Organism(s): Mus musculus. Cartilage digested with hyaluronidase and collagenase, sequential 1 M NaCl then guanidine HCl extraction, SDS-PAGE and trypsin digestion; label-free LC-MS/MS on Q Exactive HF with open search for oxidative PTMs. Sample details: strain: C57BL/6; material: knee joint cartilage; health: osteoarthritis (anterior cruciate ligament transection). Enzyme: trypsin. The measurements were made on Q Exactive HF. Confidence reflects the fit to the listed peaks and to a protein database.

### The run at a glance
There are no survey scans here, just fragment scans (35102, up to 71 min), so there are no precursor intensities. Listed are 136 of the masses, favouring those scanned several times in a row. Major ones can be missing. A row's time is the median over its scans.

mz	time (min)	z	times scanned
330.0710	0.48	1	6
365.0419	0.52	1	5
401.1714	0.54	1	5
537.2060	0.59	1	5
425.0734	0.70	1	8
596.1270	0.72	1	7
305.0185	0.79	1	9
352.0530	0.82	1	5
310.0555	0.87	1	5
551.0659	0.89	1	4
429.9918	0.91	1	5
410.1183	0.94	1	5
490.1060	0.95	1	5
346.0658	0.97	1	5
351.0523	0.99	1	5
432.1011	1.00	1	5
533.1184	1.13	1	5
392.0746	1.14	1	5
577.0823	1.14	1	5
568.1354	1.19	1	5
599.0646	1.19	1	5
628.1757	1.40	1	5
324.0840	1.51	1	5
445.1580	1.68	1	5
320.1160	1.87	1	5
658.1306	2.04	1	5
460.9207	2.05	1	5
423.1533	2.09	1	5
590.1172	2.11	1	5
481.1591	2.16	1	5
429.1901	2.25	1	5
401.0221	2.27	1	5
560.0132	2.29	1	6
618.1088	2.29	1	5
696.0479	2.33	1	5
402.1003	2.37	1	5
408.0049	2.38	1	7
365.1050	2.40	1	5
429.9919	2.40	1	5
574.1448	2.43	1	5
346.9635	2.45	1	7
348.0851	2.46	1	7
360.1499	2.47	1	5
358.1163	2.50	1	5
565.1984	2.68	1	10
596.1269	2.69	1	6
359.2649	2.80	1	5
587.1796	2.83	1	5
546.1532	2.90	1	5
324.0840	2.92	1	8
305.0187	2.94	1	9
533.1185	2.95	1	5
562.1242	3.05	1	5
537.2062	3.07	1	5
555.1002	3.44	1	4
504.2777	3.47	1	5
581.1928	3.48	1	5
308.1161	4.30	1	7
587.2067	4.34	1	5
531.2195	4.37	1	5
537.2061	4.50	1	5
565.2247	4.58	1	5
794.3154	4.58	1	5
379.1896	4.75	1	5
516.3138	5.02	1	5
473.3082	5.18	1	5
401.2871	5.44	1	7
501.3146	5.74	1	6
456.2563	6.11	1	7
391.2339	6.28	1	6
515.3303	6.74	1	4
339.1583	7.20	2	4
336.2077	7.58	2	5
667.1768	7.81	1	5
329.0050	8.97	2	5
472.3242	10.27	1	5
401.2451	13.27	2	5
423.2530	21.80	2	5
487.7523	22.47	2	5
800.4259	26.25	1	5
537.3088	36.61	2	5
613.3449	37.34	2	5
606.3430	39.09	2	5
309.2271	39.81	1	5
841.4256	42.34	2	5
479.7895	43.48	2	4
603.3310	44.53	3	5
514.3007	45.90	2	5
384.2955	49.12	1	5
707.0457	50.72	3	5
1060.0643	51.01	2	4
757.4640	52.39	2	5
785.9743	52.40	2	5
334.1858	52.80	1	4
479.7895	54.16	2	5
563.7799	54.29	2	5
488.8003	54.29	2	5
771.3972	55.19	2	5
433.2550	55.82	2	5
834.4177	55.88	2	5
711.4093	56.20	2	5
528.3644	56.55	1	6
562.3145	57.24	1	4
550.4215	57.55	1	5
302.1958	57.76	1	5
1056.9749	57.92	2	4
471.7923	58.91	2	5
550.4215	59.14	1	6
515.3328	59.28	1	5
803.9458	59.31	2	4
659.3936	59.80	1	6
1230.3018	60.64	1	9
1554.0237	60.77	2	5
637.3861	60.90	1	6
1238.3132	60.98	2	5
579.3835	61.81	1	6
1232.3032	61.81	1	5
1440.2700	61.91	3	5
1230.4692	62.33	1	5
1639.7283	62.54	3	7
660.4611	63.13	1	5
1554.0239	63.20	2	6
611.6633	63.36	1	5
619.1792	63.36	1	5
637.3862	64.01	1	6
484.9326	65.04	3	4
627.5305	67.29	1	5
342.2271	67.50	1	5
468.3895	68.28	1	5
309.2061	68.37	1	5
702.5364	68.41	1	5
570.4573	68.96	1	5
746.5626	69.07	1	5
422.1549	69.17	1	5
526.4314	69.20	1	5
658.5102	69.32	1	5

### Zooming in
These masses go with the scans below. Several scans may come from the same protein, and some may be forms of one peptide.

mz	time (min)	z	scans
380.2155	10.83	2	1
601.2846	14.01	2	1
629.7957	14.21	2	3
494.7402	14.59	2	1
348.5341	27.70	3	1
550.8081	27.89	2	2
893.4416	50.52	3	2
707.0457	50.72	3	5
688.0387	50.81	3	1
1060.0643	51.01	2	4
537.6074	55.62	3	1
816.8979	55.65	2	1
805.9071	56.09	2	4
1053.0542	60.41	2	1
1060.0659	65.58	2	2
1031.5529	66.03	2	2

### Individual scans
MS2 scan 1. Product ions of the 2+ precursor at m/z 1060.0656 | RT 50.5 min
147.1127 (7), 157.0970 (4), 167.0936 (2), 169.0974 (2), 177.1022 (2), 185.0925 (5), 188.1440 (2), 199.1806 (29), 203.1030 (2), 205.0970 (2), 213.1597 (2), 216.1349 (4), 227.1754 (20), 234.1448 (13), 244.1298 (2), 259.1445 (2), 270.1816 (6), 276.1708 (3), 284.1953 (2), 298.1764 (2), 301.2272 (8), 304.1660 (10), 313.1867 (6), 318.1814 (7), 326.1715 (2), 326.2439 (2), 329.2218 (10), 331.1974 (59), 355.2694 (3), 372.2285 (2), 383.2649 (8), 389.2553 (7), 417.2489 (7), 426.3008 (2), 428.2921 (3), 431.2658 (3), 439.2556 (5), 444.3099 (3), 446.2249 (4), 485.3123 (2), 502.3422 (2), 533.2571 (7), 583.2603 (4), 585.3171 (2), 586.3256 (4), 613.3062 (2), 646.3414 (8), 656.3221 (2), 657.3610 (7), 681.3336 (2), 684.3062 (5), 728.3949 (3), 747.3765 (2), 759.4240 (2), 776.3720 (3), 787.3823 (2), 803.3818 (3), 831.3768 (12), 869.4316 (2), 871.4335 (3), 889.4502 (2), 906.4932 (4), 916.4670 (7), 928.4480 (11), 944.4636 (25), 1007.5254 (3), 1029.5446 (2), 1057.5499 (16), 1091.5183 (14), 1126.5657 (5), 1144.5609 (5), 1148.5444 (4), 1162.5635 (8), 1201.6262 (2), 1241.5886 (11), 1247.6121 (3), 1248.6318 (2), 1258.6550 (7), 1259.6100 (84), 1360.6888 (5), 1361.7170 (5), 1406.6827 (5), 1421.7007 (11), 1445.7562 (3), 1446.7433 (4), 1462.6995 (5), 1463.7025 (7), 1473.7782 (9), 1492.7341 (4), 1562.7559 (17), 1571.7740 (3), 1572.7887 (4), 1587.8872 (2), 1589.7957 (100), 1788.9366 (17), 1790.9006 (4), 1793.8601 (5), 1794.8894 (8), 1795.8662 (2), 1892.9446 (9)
Best hit: LIVGFPAYGH[Carbamidomethyl]TFILSDPSK
Reliability: fair
Also possible: none close
Matched peaks:
1589.80: y14
331.20: y3
199.18: a2
227.18: b2
1788.94: b16
234.14: y2
1421.70: y12
304.17: VGF internal
1892.94: y17
1473.78: b13
646.34: y6
383.26: b4
147.11: y1
533.26: y5
1258.66: y11
417.25: IVGF internal
270.18: IVG internal
313.19: y3-H2O
185.09: PS internal
684.31: PAYGH[Carbamidomethyl]T internal
1572.79: y14-H2O 13C
216.13: y2-H2O
583.26: PAYGH[Carbamidomethyl] internal
157.10: VG internal
906.49: y8
446.22: y4
1492.73: y13
1571.77: y14-H2O
355.27: a4
728.39: b13-H2O²⁺
759.42: y7
169.10: PA internal
1201.63: y10
177.10: GF-CO internal
326.24: b3
213.16: IV internal
205.10: GF internal

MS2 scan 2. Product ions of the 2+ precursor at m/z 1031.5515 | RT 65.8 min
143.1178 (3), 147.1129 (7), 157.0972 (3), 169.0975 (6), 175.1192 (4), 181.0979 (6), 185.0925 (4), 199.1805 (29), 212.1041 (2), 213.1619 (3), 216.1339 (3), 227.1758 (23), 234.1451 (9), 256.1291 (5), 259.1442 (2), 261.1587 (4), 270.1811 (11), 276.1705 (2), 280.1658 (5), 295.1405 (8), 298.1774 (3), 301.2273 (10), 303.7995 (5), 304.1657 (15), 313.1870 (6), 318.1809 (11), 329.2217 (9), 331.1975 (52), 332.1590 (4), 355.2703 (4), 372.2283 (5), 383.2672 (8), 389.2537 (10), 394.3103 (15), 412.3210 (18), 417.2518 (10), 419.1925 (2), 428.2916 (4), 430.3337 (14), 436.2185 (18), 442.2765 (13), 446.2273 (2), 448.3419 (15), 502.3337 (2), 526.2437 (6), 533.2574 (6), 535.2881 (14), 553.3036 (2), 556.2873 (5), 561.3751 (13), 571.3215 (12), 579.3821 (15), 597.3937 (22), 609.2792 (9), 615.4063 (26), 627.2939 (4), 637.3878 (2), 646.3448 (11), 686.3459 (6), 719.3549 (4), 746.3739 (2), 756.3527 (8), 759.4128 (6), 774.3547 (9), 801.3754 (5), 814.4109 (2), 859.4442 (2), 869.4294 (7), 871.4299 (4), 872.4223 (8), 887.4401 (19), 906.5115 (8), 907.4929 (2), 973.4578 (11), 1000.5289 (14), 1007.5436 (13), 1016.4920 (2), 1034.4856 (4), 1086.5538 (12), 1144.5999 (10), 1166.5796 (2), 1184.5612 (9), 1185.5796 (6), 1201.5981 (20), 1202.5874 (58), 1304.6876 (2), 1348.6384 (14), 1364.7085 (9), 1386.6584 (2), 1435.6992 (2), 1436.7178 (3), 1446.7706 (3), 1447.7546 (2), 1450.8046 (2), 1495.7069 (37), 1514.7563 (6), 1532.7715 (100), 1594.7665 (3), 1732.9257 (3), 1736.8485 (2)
Best hit: LIVGFPAYGHTFILSDPSK
Reliability: firm
Also possible: none close
Matched peaks:
1532.77: y14
331.20: y3
199.18: a2
227.18: b2
1201.60: y11
304.17: VGF internal
1007.54: y9
270.18: IVG internal
646.34: y6
417.25: IVGF internal
1144.60: y10
234.15: y2
1364.71: y12
383.27: b4
147.11: y1
759.41: y7
526.24: PAYGH internal
1514.76: y14-H2O
533.26: y5
313.19: y3-H2O
332.16: PAY internal
355.27: a4
216.13: y2-H2O
1736.85: y16
1435.70: y13
446.23: y4

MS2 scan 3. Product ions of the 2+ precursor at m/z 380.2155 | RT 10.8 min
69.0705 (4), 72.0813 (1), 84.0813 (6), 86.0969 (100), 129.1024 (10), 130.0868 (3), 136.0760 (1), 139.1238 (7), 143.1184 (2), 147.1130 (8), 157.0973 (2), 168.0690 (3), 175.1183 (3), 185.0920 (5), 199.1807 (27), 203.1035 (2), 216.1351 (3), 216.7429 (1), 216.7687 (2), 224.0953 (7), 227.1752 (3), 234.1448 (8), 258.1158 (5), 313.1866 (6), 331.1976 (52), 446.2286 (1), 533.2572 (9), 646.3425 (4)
Compared with scan 2, the neutral mass is about 1302.67 Da lighter. The peaks in common include that scan's b2, y1, y2, y3, y4, y5 and y6.
Best hit: ILSDPSK
Reliability: firm
Also possible: none close
Matched peaks:
86.10: immonium L/I
331.20: y3
199.18: a2
129.10: y1-H2O
533.26: y5
234.14: y2
147.11: y1
84.08: immonium K-NH3
313.19: y3-H2O
185.09: PS internal
646.34: y6
130.09: y1-NH3
227.18: b2
216.14: y2-H2O
157.10: PS-CO internal
446.23: y4

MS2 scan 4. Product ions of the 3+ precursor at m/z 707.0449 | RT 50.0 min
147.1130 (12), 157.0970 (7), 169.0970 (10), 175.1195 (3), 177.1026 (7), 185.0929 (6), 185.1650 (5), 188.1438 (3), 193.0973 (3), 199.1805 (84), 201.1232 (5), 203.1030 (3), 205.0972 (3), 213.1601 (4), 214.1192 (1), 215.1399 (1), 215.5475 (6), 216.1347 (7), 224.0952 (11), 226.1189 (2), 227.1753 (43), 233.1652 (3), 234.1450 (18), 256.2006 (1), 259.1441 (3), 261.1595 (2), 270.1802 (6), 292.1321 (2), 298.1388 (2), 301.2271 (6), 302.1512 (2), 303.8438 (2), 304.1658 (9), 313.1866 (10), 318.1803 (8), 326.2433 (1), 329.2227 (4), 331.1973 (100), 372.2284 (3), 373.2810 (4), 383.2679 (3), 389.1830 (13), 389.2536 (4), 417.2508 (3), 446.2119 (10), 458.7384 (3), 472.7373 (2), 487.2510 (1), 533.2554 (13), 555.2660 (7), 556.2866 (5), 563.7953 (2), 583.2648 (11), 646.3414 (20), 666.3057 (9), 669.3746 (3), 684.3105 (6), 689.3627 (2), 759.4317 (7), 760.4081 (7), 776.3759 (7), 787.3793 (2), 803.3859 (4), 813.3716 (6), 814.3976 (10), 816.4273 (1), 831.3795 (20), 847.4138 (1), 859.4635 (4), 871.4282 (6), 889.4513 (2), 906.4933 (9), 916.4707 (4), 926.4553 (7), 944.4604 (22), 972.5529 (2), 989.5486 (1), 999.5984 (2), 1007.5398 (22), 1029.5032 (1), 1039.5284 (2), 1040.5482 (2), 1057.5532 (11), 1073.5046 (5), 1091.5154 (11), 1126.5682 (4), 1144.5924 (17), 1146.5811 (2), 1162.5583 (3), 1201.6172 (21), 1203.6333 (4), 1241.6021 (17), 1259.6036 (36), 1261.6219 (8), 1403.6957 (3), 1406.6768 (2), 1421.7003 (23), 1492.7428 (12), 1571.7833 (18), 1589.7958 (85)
Against scan 2, this peptide measures about 57.02 Da heavier. Shared peaks include scan 2's b2, b4, y1, y2, y3, y5, y6 and y9. Moved by the same mass: that scan's y10 to 1201.62, y13 to 1492.74, y14 to 1589.80.
Best hit: LIVGFPAYGH[Carbamidomethyl]TFILSDPSK
Reliability: tentative
Also possible: none close
Matched peaks:
331.20: y3
1589.80: y14
199.18: a2
227.18: b2
1421.70: y12
1007.54: y9
1201.62: y10
646.34: y6
234.15: y2
1571.78: y14-H2O
533.26: y5
389.18: PAYG internal
147.11: y1
1492.74: y13
583.26: PAYGH[Carbamidomethyl] internal
169.10: PA internal
313.19: y3-H2O
304.17: VGF internal
906.49: y8
759.43: y7
216.13: y2-H2O
157.10: y3-H2O²⁺
177.10: GF-CO internal
684.31: PAYGH[Carbamidomethyl]T internal
185.09: PS internal
270.18: IVG internal
185.17: IV-CO internal
201.12: LS internal
556.29: H[Carbamidomethyl]TFI internal
213.16: IV internal
205.10: GF internal
233.17: FI-CO internal
1403.70: y12-H2O
417.25: IVGF internal
383.27: b4
302.15: GFP internal
261.16: FI internal
326.24: b3

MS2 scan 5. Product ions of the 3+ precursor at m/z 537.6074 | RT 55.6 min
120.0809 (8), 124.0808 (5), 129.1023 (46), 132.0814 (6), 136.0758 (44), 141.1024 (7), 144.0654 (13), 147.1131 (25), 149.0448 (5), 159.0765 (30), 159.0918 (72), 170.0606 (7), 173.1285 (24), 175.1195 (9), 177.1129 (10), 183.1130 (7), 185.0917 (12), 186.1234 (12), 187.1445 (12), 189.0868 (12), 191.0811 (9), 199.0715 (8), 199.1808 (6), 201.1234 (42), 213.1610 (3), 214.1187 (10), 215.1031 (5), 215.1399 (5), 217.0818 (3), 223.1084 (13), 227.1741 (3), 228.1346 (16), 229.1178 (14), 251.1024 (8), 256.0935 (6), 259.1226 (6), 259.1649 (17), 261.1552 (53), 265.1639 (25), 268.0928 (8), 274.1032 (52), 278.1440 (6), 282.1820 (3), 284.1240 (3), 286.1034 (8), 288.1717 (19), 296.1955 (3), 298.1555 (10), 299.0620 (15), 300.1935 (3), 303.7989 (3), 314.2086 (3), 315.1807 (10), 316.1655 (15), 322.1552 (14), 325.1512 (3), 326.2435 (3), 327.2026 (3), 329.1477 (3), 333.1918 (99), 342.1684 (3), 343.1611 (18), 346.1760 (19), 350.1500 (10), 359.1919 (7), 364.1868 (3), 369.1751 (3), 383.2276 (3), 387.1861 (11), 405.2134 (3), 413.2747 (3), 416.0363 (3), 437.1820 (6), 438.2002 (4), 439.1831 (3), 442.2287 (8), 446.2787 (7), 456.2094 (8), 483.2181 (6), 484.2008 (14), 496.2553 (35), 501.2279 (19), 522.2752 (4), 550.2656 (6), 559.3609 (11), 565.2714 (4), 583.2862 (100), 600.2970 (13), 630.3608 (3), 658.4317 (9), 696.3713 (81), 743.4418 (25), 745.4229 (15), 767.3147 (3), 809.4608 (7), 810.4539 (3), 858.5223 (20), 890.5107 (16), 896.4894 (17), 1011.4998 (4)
Best hit: SADLNVDSIISYWK
Reliability: firm
Also possible: none close
Matched peaks:
583.29: y4
333.19: y2
696.37: y5
159.09: immonium W
274.10: b3
129.10: y1-H2O
136.08: immonium Y
201.12: SI internal
496.26: y3
159.08: b2
147.11: y1
173.13: SI-CO internal
501.23: b5
346.18: ISY-H2O internal
343.16: DLN internal
896.49: y7
228.13: LN internal
316.17: y2-NH3
322.16: YW-CO internal
484.20: b5-NH3
229.12: DL internal
223.11: SY-CO internal
600.30: b6
186.12: NV-CO internal
387.19: b4
350.15: YW internal
315.18: y2-H2O
214.12: NV internal
251.10: SY internal
442.23: DLNV internal
809.46: y6
359.19: a4
183.11: SI-H2O internal
550.27: ISYW internal
437.18: SYW internal
483.22: b5-H2O
199.18: II-CO internal
256.09: b3-H2O
215.10: VD internal
565.27: y4-H2O
1011.50: y8
364.19: ISY internal
369.18: b4-H2O
227.17: II internal
327.20: LNV internal
296.20: SII-H2O internal
314.21: SII internal
329.15: NVD internal

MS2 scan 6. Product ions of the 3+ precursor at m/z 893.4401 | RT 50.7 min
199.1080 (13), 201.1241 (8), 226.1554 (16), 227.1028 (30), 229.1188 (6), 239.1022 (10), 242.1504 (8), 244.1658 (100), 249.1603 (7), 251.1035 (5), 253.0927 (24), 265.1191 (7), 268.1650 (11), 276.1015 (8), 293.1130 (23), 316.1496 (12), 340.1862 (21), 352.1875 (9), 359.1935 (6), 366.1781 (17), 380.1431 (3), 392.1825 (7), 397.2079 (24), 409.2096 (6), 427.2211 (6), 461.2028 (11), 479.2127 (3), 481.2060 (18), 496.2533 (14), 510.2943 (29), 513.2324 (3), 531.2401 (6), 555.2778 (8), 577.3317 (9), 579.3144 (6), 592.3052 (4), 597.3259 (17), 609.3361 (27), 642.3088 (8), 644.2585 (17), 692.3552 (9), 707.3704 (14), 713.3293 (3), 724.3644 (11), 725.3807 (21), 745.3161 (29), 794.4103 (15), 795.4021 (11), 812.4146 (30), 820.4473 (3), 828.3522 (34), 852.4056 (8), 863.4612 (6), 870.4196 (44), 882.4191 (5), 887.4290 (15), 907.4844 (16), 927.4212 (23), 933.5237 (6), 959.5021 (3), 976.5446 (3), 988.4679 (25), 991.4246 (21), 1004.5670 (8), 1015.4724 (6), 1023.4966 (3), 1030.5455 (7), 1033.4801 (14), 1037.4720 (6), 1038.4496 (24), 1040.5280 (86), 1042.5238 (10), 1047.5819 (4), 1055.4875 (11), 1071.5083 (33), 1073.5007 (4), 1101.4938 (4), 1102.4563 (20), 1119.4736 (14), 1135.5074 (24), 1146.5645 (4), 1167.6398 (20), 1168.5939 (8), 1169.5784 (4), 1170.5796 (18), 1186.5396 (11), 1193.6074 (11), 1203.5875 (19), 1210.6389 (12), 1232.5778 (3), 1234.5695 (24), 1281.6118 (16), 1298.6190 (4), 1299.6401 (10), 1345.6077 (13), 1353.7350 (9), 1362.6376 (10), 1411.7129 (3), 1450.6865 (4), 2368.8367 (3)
Best hit: [Carbamidomethyl]-IPELSQSLDYIQVM[Oxidation]TYDLHDPK
Reliability: fair
Also possible: none close
Matched peaks:
244.17: y2
1040.53: b9
1071.51: y9-CH4SO
227.10: PE internal
812.41: b7
510.29: b4
609.34: y5
988.47: y8
1234.57: y10
1135.51: y9
253.09: HD internal
397.21: b3
340.19: PEL internal
725.38: b6
1203.59: b10
481.21: DLHD internal
1170.58: y10-CH4SO
366.18: DLH internal
597.33: b5
907.48: b8-H2O
226.16: y2-H2O
794.41: b7-H2O
887.43: y7
707.37: b6-H2O
496.25: y4
1345.61: y11-NH3
199.11: PE-CO internal
316.15: SLD internal
724.36: y6
268.17: b2
1362.64: y11
1299.64: b11-NH3
642.31: PELSQS internal
242.15: IQ internal
555.28: PELSQ internal
201.12: LS internal
265.12: TY internal
392.18: LDY internal
359.19: y3
427.22: PELS internal
579.31: b5-H2O
229.12: LD internal
592.31: y5-NH3
1023.50: b9-NH3
479.21: SLDY internal
380.14: TYD internal

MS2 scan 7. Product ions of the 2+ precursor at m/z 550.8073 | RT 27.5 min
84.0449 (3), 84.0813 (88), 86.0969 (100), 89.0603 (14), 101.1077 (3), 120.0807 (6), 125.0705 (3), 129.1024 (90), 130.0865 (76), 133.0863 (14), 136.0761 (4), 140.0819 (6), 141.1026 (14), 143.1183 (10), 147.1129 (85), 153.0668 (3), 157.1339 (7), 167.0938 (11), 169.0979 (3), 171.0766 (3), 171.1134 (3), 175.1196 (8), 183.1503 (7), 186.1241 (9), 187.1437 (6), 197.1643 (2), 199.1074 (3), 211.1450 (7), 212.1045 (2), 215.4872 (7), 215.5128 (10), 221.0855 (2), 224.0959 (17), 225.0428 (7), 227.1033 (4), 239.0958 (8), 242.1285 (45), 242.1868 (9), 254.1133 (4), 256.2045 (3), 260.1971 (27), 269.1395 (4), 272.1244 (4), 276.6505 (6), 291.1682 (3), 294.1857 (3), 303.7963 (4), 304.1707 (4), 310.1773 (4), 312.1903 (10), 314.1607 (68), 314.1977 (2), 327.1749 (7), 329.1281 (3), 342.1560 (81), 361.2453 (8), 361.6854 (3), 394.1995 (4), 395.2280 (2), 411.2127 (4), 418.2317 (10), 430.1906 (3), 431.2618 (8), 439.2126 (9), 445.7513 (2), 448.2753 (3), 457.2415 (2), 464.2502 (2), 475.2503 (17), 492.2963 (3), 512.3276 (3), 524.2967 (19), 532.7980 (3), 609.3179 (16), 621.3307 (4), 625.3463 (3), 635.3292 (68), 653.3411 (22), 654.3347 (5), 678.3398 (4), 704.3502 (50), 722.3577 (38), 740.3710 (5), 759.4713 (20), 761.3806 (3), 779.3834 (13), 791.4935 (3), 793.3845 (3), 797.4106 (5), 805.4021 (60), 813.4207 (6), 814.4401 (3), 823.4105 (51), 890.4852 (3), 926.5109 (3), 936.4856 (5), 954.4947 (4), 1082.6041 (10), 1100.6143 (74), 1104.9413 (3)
Best hit: H[Carbamidomethyl]FPLTSTLK
Reliability: tentative
Also possible: [Carbamidomethyl]-HFPLTSTLK - speculative
The peaks do not settle the modification site.
Matched peaks (first sequence):
86.10: immonium L/I
129.10: y1-H2O
84.08: immonium K-NH3
147.11: y1
342.16: b2
130.09: y1-NH3
1100.61: parent
635.33: b5-H2O
314.16: a2
823.41: b7-H2O
722.36: b6-H2O
260.20: y2
653.34: b5
167.09: a1
312.19: PLT internal
439.21: b3
242.19: y2-H2O
361.25: y3
327.17: b5²⁺
183.15: PL-CO internal
211.15: PL internal
276.65: b4²⁺
120.08: immonium F
740.37: b6
936.49: b8-H2O
411.21: a3
954.49: b8
926.51: a8
361.69: b6-H2O²⁺
101.11: immonium K
448.28: y4
625.35: a5

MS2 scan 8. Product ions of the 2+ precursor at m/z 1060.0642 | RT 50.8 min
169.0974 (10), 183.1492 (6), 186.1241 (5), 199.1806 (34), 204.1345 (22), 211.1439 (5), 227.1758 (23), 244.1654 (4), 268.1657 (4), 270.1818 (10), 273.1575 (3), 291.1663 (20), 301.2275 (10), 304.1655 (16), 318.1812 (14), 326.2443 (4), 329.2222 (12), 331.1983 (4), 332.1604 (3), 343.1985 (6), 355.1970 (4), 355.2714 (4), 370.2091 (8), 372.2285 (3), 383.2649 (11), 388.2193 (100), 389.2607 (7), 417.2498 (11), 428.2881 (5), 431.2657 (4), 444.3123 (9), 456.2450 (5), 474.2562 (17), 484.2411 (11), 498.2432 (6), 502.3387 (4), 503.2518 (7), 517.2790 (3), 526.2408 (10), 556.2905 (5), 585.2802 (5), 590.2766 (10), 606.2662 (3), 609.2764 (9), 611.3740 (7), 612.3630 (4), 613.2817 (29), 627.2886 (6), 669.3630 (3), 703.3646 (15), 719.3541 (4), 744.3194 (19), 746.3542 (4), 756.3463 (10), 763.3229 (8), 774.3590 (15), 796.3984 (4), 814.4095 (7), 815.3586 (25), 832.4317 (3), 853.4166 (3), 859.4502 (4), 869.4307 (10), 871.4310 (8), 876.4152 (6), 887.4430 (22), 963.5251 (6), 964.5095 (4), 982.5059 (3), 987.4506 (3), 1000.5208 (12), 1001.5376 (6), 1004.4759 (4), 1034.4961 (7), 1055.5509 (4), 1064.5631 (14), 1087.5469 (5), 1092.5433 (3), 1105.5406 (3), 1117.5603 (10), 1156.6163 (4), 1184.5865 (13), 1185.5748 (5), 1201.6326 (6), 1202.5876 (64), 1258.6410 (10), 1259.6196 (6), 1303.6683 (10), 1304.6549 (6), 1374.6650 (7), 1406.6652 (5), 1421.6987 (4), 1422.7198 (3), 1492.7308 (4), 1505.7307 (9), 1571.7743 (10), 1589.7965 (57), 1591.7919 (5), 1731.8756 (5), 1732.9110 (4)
Best hit: no confident match

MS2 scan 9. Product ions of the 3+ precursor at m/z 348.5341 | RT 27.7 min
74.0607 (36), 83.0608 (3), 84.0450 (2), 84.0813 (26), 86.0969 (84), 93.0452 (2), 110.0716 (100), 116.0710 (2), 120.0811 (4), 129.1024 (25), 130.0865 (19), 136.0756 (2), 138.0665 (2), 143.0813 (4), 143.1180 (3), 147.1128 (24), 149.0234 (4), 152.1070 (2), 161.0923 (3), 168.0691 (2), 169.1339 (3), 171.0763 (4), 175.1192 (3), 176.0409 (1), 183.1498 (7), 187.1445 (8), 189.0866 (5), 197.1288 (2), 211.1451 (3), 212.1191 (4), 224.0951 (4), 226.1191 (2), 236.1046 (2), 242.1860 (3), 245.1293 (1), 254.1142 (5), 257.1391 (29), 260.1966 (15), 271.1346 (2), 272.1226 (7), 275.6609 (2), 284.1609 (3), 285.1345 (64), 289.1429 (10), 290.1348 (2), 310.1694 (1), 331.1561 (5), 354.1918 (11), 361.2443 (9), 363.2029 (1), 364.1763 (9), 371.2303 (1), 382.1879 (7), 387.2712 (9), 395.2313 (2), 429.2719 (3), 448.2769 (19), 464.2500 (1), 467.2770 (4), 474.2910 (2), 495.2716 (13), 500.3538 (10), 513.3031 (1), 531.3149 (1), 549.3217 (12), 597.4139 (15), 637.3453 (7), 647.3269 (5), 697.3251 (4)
Best hit: HFPLTSTLK
Reliability: firm
Also possible: none close
Matched peaks:
110.07: immonium H
86.10: immonium L/I
285.13: b2
74.06: y1²⁺
257.14: a2
84.08: immonium K-NH3
129.10: y1-H2O
147.11: y1
130.09: y1-NH3
448.28: y4
260.20: y2
495.27: b4
549.32: y5
354.19: a3
361.24: y3
364.18: b3-H2O
183.15: PL-CO internal
382.19: b3
272.12: TST-H2O internal
189.09: TS internal
171.08: TS-H2O internal
120.08: immonium F
467.28: a4
242.19: y2-H2O
161.09: TS-CO internal
211.15: PL internal
290.13: TST internal
531.31: y5-H2O
371.23: y7-H2O²⁺
245.13: FP internal

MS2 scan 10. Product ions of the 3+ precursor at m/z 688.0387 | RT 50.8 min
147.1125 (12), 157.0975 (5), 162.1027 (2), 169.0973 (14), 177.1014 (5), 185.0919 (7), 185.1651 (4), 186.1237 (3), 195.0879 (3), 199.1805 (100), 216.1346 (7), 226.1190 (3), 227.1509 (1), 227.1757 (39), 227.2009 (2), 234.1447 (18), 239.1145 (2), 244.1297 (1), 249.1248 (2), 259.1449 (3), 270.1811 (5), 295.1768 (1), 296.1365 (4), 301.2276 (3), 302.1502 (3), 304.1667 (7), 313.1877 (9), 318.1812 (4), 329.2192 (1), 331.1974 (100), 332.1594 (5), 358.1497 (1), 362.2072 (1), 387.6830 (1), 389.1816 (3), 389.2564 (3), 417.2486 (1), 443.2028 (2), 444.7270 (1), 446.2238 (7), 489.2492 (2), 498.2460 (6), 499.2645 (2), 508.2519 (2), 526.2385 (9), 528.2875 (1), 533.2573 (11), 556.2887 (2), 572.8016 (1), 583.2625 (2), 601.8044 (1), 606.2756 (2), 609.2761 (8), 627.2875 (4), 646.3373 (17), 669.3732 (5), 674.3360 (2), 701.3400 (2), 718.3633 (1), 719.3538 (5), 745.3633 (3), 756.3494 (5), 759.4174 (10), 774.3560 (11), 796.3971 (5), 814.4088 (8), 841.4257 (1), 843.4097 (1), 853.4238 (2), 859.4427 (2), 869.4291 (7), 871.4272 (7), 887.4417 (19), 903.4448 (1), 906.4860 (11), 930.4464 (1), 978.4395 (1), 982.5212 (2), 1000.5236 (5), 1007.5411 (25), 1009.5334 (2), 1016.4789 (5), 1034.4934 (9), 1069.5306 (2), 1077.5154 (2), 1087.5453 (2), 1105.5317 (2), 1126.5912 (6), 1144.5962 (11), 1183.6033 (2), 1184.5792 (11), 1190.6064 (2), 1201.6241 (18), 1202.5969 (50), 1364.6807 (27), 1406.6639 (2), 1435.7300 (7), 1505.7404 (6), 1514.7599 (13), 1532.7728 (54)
The same neutral mass as scan 2, in a different charge state, but 15 min earlier. Shared peaks include that scan's y6, y7, y9, y10, y11, y12, y13 and y14.
Best hit: LIVGFPAYGHTFILSDPSK
Reliability: firm
Also possible: none close
Matched peaks:
199.18: a2
331.20: y3
1532.77: y14
227.18: b2
1364.68: y12
1007.54: y9
1201.62: y11
234.14: y2
646.34: y6
169.10: PA internal
1514.76: y14-H2O
147.11: y1
1144.60: y10
906.49: y8
533.26: y5
1184.58: y11-NH3
759.42: y7
313.19: y3-H2O
526.24: PAYGH internal
1435.73: y13
216.13: y2-H2O
446.22: y4
304.17: VGF internal
185.09: PS internal
1126.59: y10-H2O
332.16: PAY internal
157.10: y3-H2O²⁺
270.18: IVG internal
296.14: GHT internal
627.29: PAYGHT internal
302.15: GFP internal
389.18: PAYG internal
195.09: GH internal
674.34: y12-NH3²⁺
443.20: GHTF internal
1183.60: y11-H2O
499.26: HTFI internal
249.12: TF internal
239.11: HT internal
718.36: y13²⁺
362.21: TFI internal
358.15: YGH internal
417.25: IVGF internal
572.80: y10²⁺
528.29: b10²⁺

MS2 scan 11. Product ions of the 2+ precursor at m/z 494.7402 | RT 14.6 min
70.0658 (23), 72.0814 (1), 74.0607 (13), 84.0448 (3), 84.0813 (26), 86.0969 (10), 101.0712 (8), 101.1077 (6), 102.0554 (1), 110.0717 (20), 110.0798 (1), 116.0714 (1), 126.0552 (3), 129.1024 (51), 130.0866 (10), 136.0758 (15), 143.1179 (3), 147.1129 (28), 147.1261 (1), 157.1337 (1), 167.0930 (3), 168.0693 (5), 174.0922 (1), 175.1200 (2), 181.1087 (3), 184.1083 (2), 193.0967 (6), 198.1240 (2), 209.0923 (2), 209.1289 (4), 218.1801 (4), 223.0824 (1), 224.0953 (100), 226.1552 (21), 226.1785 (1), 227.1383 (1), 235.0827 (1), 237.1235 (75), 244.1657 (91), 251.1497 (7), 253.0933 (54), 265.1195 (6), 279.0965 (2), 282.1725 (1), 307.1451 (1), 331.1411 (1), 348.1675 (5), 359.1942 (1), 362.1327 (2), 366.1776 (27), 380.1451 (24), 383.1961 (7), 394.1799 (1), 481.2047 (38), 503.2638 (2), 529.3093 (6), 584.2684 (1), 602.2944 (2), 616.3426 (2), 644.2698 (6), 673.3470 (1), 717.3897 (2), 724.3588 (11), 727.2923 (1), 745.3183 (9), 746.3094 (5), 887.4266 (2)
Best hit: TYDLHDPK
Reliability: firm
Also possible: none close
Matched peaks:
244.17: y2
237.12: a2
253.09: HD internal
129.10: y1-H2O
481.20: DLHD internal
147.11: y1
366.18: DLH internal
84.08: immonium K-NH3
380.15: b3
70.07: immonium P
226.16: y2-H2O
110.07: immonium H
136.08: immonium Y
74.06: a1
724.36: y6
130.09: y1-NH3
86.10: immonium L/I
745.32: b6
251.15: LH internal
265.12: b2
101.11: immonium K
887.43: y7
279.10: YD internal
362.13: b3-H2O
227.14: y2-NH3
359.19: y3

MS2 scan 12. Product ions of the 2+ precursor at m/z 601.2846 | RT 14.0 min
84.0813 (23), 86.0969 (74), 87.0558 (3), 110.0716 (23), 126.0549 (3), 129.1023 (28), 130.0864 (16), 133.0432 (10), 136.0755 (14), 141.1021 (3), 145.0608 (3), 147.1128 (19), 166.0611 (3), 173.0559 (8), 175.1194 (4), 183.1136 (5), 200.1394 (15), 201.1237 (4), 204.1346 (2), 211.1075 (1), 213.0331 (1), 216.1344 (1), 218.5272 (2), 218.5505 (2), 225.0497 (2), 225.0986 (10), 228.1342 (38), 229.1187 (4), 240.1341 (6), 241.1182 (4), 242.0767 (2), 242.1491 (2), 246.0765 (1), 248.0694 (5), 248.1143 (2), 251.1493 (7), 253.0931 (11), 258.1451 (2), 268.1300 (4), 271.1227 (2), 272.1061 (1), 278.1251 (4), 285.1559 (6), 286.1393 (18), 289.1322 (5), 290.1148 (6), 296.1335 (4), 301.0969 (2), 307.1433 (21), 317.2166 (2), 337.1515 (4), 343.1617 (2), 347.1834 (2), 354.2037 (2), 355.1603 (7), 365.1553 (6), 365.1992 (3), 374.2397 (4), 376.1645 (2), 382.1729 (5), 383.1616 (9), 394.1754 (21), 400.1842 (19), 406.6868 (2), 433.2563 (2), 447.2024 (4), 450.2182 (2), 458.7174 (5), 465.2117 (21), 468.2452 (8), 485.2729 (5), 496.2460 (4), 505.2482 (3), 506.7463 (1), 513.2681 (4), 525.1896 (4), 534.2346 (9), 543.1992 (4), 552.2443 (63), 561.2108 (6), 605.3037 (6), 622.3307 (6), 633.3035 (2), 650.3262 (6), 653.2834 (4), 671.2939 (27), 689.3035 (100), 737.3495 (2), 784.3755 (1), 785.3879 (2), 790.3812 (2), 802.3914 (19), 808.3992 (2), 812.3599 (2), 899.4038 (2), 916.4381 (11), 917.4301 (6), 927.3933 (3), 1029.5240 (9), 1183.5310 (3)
Best hit: GDLNIHSASC[Carbamidomethyl]K
Reliability: firm
Also possible: none close
Matched peaks:
689.30: y6
86.10: immonium L/I
552.24: y5
228.13: LN internal
129.10: y1-H2O
671.29: y6-H2O
84.08: immonium K-NH3
110.07: immonium H
465.21: y4
307.14: y2
394.18: y3
147.11: y1
400.18: b4
802.39: y7
286.14: b3
130.09: y1-NH3
200.14: LN-CO internal
916.44: y8
225.10: HS internal
133.04: immonium C(cam)
383.16: b4-NH3
1029.52: y9
534.23: y5-H2O
173.06: b2
251.15: IH internal
650.33: b6
290.11: y2-NH3
622.33: a6
485.27: a5
382.17: b4-H2O
458.72: y8²⁺
248.07: SC[Carbamidomethyl] internal
289.13: y2-H2O
201.12: DL-CO internal
513.27: b5
496.25: b5-NH3
268.13: b3-H2O
229.12: DL internal
296.13: HSA internal
447.20: y4-H2O
278.13: HSA-H2O internal
87.06: immonium N
145.06: a2
633.30: b6-NH3
737.35: b7
376.16: y3-H2O
258.15: a3
808.40: b8
343.16: DLN internal
790.38: b8-H2O
899.40: y8-NH3
784.38: y7-H2O
506.75: y9-NH3²⁺

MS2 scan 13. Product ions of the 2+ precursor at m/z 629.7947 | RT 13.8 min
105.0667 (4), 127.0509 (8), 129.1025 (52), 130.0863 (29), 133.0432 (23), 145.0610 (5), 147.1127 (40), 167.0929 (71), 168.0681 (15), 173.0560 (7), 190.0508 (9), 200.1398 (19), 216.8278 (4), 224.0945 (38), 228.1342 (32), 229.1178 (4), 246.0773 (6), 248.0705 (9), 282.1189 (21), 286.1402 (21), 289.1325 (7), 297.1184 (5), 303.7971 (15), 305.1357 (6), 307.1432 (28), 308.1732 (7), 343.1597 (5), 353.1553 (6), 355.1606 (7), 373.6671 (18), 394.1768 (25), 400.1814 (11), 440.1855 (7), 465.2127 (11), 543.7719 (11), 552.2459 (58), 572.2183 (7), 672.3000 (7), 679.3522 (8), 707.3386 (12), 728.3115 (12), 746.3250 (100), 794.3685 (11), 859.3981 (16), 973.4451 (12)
Compared with scan 12, this peptide measures about 57.02 Da heavier. The peaks in common include scan 12's b2, b3, b4, y1, y2, y3, y4 and y5. Moved by the same mass: scan 12's b6 to 707.34, b7 to 794.37, y6 to 746.33, y7 to 859.40, y8 to 973.45.
Best hit: GDLNIH[Carbamidomethyl]SASC[Carbamidomethyl]K
Reliability: good
Also possible: none close
Matched peaks:
746.33: y6
552.25: y5
129.10: y1-H2O
147.11: y1
228.13: LN internal
130.09: y1-NH3
307.14: y2
394.18: y3
133.04: immonium C(cam)
282.12: H[Carbamidomethyl]S internal
286.14: b3
200.14: LN-CO internal
373.67: y6²⁺
859.40: y7
728.31: y6-H2O
973.45: y8
707.34: b6
465.21: y4
543.77: y9²⁺
400.18: b4
794.37: b7
248.07: SC[Carbamidomethyl] internal
679.35: a6
173.06: b2
308.17: IH[Carbamidomethyl] internal
289.13: y2-H2O
440.19: H[Carbamidomethyl]SAS internal
353.16: H[Carbamidomethyl]SA internal
145.06: a2
343.16: DLN internal
229.12: DL internal

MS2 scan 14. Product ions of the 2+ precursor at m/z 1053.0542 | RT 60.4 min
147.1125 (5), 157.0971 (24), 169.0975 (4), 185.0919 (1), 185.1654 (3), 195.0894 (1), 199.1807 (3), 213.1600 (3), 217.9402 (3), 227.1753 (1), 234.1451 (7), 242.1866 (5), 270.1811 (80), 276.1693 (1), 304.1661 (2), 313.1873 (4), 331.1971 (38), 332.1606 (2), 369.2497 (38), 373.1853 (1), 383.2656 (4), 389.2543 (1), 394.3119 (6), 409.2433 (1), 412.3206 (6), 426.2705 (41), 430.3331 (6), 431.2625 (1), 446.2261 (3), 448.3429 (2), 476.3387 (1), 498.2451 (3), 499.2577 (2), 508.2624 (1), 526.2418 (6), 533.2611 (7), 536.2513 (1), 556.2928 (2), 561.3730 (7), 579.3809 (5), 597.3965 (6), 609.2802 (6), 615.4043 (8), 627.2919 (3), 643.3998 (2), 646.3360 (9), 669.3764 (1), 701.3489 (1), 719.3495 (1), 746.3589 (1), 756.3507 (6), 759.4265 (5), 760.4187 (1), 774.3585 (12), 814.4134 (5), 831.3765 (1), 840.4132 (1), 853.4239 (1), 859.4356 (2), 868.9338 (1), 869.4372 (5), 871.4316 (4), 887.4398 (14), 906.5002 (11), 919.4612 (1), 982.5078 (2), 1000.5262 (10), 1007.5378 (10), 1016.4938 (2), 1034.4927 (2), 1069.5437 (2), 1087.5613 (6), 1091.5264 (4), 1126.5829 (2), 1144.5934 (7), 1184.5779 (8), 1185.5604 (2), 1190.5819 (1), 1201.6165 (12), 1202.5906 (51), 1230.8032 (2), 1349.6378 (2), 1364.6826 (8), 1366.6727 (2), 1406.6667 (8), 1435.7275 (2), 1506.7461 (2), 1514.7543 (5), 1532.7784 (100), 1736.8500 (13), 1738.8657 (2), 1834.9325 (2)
Against scan 10, the neutral mass is about 43.00 Da heavier. Shared peaks include scan 10's y7, y8, y9, y10, y11, y12, y13 and y14. Shifted by that mass: scan 10's b2 to 270.18.
Best hit: [Carbamyl]-LIVGFPAYGHTFILSDPSK
Reliability: good
Also possible: none close
Matched peaks:
1532.78: y14
270.18: b2
426.27: b4
331.20: y3
369.25: b3
157.10: b1
1736.85: y16
1201.62: y11
906.50: y8
1007.54: y9
646.34: y6
1364.68: y12
1184.58: y11-NH3
533.26: y5
1144.59: y10
234.15: y2
526.24: PAYGH internal
147.11: y1
242.19: a2
759.43: y7
1514.75: y14-H2O
313.19: y3-H2O
169.10: PA internal
446.23: y4
185.17: IV-CO internal
199.18: IL-CO internal
213.16: IV internal
627.29: PAYGHT internal
1435.73: y13
304.17: VGF internal
1126.58: y10-H2O
332.16: PAY internal
227.18: IL internal
185.09: PS internal
868.93: y16²⁺
840.41: y15²⁺
195.09: GH internal
373.19: GFPA internal

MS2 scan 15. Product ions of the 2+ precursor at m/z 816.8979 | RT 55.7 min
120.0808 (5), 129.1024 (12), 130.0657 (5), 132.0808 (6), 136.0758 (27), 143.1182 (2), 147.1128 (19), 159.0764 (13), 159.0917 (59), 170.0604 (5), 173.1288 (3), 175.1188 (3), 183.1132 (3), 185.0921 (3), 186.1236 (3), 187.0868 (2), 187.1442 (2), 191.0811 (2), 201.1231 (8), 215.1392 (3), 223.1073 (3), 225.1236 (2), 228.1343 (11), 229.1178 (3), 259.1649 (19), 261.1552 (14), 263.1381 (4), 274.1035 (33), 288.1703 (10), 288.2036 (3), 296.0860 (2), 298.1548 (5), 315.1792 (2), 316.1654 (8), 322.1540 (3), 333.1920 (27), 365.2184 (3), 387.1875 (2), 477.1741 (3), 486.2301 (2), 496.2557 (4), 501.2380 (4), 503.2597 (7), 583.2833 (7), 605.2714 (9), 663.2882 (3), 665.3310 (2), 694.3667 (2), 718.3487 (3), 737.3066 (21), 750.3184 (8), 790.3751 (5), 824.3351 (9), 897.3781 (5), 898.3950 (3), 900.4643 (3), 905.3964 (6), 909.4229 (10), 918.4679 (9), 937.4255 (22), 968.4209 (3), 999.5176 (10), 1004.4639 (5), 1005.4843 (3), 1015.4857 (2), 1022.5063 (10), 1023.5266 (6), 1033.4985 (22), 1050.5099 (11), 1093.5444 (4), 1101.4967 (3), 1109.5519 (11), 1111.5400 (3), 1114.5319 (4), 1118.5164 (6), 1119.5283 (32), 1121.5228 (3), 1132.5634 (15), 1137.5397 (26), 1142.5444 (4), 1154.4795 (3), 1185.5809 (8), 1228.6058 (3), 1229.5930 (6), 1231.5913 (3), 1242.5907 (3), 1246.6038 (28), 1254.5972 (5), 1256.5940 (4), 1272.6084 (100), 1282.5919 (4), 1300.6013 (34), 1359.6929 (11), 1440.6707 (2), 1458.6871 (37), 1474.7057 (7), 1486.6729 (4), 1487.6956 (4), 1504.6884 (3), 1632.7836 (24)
Against scan 5, the neutral mass is about 21.98 Da heavier. Shared peaks include that scan's b2, b3, b4, y1, y2, y3 and y4. Shifted by that mass: that scan's y8 to 1033.50.
Best hit: SADLNVDSIISYWK and a sodium ion in place of a proton (+21.982 Da), position not fixed by the fragments
Reliability: good
Also possible: none close
Matched peaks:
1272.61: a12
159.09: immonium W
1458.69: a13
1300.60: b12
274.10: b3
1119.53: b11-H2O
1246.60: y10
333.19: y2
136.08: immonium Y
1137.54: b11
1632.78: parent
1033.50: y8
937.43: b9
737.31: b7
147.11: y1
1132.56: y9
159.08: b2
129.10: y1-H2O
1359.69: y11
228.13: LN internal
1109.55: a11
1050.51: b10
909.42: a9
1022.51: a10
824.34: b8
201.12: SI internal
316.17: y2-NH3
583.28: y4
1474.71: y12
496.26: y3
1486.67: b13
1282.59: b12-H2O
183.11: SI-H2O internal
1228.61: y10-H2O
173.13: SI-CO internal
229.12: DL internal
387.19: b4
1015.49: y8-H2O
315.18: y2-H2O

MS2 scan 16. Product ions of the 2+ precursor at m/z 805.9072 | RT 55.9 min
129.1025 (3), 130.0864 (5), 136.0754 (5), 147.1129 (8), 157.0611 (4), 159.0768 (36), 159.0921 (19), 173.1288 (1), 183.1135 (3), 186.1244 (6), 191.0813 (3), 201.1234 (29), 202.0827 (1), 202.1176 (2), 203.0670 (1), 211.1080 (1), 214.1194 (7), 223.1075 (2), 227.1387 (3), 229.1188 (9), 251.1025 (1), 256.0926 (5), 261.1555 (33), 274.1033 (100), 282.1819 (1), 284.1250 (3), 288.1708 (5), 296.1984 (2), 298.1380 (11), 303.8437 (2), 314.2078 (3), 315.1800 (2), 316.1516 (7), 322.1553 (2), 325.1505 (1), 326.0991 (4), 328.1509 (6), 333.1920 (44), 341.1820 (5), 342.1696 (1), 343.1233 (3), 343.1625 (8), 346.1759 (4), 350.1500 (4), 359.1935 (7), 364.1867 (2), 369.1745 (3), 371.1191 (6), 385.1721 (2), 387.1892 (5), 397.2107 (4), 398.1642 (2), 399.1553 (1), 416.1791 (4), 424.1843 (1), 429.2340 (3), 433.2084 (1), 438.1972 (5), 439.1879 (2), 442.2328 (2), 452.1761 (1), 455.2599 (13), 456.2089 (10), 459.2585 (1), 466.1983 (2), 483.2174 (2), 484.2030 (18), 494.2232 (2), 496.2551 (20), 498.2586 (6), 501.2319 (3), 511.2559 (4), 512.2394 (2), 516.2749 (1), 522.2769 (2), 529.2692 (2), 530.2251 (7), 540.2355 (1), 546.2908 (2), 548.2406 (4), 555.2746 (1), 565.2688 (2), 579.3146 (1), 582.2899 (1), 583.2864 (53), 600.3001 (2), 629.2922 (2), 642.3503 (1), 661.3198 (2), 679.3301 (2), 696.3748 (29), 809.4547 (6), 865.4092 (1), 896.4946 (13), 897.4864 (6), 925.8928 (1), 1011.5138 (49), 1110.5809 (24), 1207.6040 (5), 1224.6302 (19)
The same neutral mass as scan 5, at another charge and at about the same time. Recurring here: scan 5's y1, y2, y3, y4, y5, y6, y7 and y8.
Best hit: SADLNVDSIISYWK
Reliability: firm
Also possible: none close
Matched peaks:
274.10: b3
583.29: y4
1011.51: y8
333.19: y2
159.08: b2
696.37: y5
201.12: SI internal
1110.58: y9
496.26: y3
159.09: immonium W
1224.63: y10
484.20: b5-NH3
896.49: y7
298.14: DSI-H2O internal
229.12: DL internal
147.11: y1
343.16: DLN internal
316.15: DSI internal
359.19: a4
214.12: NV internal
186.12: NV-CO internal
809.45: y6
256.09: b3-H2O
387.19: b4
130.09: y1-NH3
136.08: immonium Y
1207.60: y10-NH3
346.18: ISY-H2O internal
416.18: NVDS internal
350.15: YW internal
429.23: DSII internal
314.21: SII internal
129.10: y1-H2O
369.17: b4-H2O
183.11: SI-H2O internal
501.23: b5
322.16: YW-CO internal
600.30: b6
483.22: b5-H2O
442.23: DLNV internal
364.19: ISY internal
223.11: SY-CO internal
296.20: SII-H2O internal
315.18: y2-H2O
203.07: DS internal
173.13: SI-CO internal
251.10: SY internal
582.29: b6-H2O

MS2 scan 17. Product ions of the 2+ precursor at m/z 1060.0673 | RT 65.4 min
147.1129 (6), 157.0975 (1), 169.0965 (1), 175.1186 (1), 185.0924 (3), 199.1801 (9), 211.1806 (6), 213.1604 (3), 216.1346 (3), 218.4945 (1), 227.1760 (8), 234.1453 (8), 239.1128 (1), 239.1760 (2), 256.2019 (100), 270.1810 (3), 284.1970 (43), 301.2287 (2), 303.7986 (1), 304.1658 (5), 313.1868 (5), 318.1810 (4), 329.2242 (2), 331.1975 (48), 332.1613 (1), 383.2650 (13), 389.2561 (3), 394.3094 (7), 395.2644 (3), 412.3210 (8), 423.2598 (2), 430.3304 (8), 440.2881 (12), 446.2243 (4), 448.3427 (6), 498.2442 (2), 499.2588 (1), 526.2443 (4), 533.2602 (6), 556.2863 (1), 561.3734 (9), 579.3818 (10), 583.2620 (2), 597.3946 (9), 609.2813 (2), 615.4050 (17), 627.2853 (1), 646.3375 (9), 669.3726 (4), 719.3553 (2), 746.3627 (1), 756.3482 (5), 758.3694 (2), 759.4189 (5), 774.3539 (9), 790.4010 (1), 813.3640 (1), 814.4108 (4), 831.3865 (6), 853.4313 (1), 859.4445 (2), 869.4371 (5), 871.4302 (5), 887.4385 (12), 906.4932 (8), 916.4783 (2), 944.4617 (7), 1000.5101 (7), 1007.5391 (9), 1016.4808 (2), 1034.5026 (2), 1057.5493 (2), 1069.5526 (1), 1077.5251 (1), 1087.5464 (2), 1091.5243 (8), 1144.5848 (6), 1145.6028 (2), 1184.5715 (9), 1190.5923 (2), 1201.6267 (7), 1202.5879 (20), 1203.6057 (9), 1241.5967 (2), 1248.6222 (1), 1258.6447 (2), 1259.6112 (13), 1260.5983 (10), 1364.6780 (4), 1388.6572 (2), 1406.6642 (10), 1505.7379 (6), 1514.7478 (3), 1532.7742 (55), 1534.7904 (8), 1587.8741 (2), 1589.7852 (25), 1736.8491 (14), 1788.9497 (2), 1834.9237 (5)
Relative to scan 10, this peptide measures about 57.03 Da heavier. Recurring here: scan 10's y6, y7, y8, y9, y10, y11, y12 and y14. Moved by the same mass: scan 10's b2 to 284.20.
Best hit: [Carbamidomethyl]-LIVGFPAYGHTFILSDPSK
Reliability: fair
Also possible: none close
Matched peaks:
256.20: a2
1532.77: y14
331.20: y3
284.20: b2
1736.85: y16
383.27: b3
440.29: b4
646.34: y6
1007.54: y9
199.18: IL-CO internal
227.18: IL internal
234.15: y2
906.49: y8
1201.63: y11
533.26: y5
147.11: y1
1144.58: y10
304.17: VGF internal
313.19: y3-H2O
759.42: y7
1364.68: y12
526.24: PAYGH internal
446.22: y4
216.13: y2-H2O
185.09: PS internal
1514.75: y14-H2O
270.18: IVG internal
213.16: IV internal
1788.95: b16
758.37: y14-NH3²⁺
157.10: VG internal
332.16: PAY internal
169.10: PA internal
627.29: PAYGHT internal
239.11: HT internal

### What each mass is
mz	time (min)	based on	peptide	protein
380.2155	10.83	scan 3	ILSDPSK	Chil3 (or a close relative)
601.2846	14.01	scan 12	GDLNIHSASC[Carbamidomethyl]K	Chil3
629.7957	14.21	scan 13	GDLNIH[Carbamidomethyl]SASC[Carbamidomethyl]K	Chil3
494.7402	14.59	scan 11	TYDLHDPK	Chil3 (or a close relative)
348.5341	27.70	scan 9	HFPLTSTLK	Chil3
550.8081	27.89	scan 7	H[Carbamidomethyl]FPLTSTLK (only a guess)	Chil3, if the peptide is right
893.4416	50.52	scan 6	[Carbamidomethyl]-IPELSQSLDYIQVM[Oxidation]TYDLHDPK (uncertain)	Chil3 (or a close relative), if the peptide is right
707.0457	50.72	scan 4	LIVGFPAYGH[Carbamidomethyl]TFILSDPSK (uncertain)	Chil3 (or a close relative), if the peptide is right
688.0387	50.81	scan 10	LIVGFPAYGHTFILSDPSK	Chil3 (or a close relative)
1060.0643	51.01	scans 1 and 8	LIVGFPAYGH[Carbamidomethyl]TFILSDPSK (uncertain)	Chil3 (or a close relative), if the peptide is right
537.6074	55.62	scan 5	SADLNVDSIISYWK	Chil3
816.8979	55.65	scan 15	SADLNVDSIISYWK plus a sodium ion in place of a proton (+21.982 Da), site not determined	Chil3
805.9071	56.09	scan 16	SADLNVDSIISYWK	Chil3
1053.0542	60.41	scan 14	[Carbamyl]-LIVGFPAYGHTFILSDPSK	Chil3 (or a close relative)
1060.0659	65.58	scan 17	[Carbamidomethyl]-LIVGFPAYGHTFILSDPSK (uncertain)	Chil3 (or a close relative), if the peptide is right
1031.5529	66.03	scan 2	LIVGFPAYGHTFILSDPSK	Chil3 (or a close relative)

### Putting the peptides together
- Scans 2, 3, 5, 9, 10, 11, 12, 13, 14, 15 and 16: 6 peptides of Chitinase-like protein 3 (Chil3, O35744). These scans cover residues 211-218, 238-251, 260-278 and 376-395 of its 398 residues. 3 of the peptides could also come from a close relative. Scans 1, 4, 6, 7 and 17 may belong here too.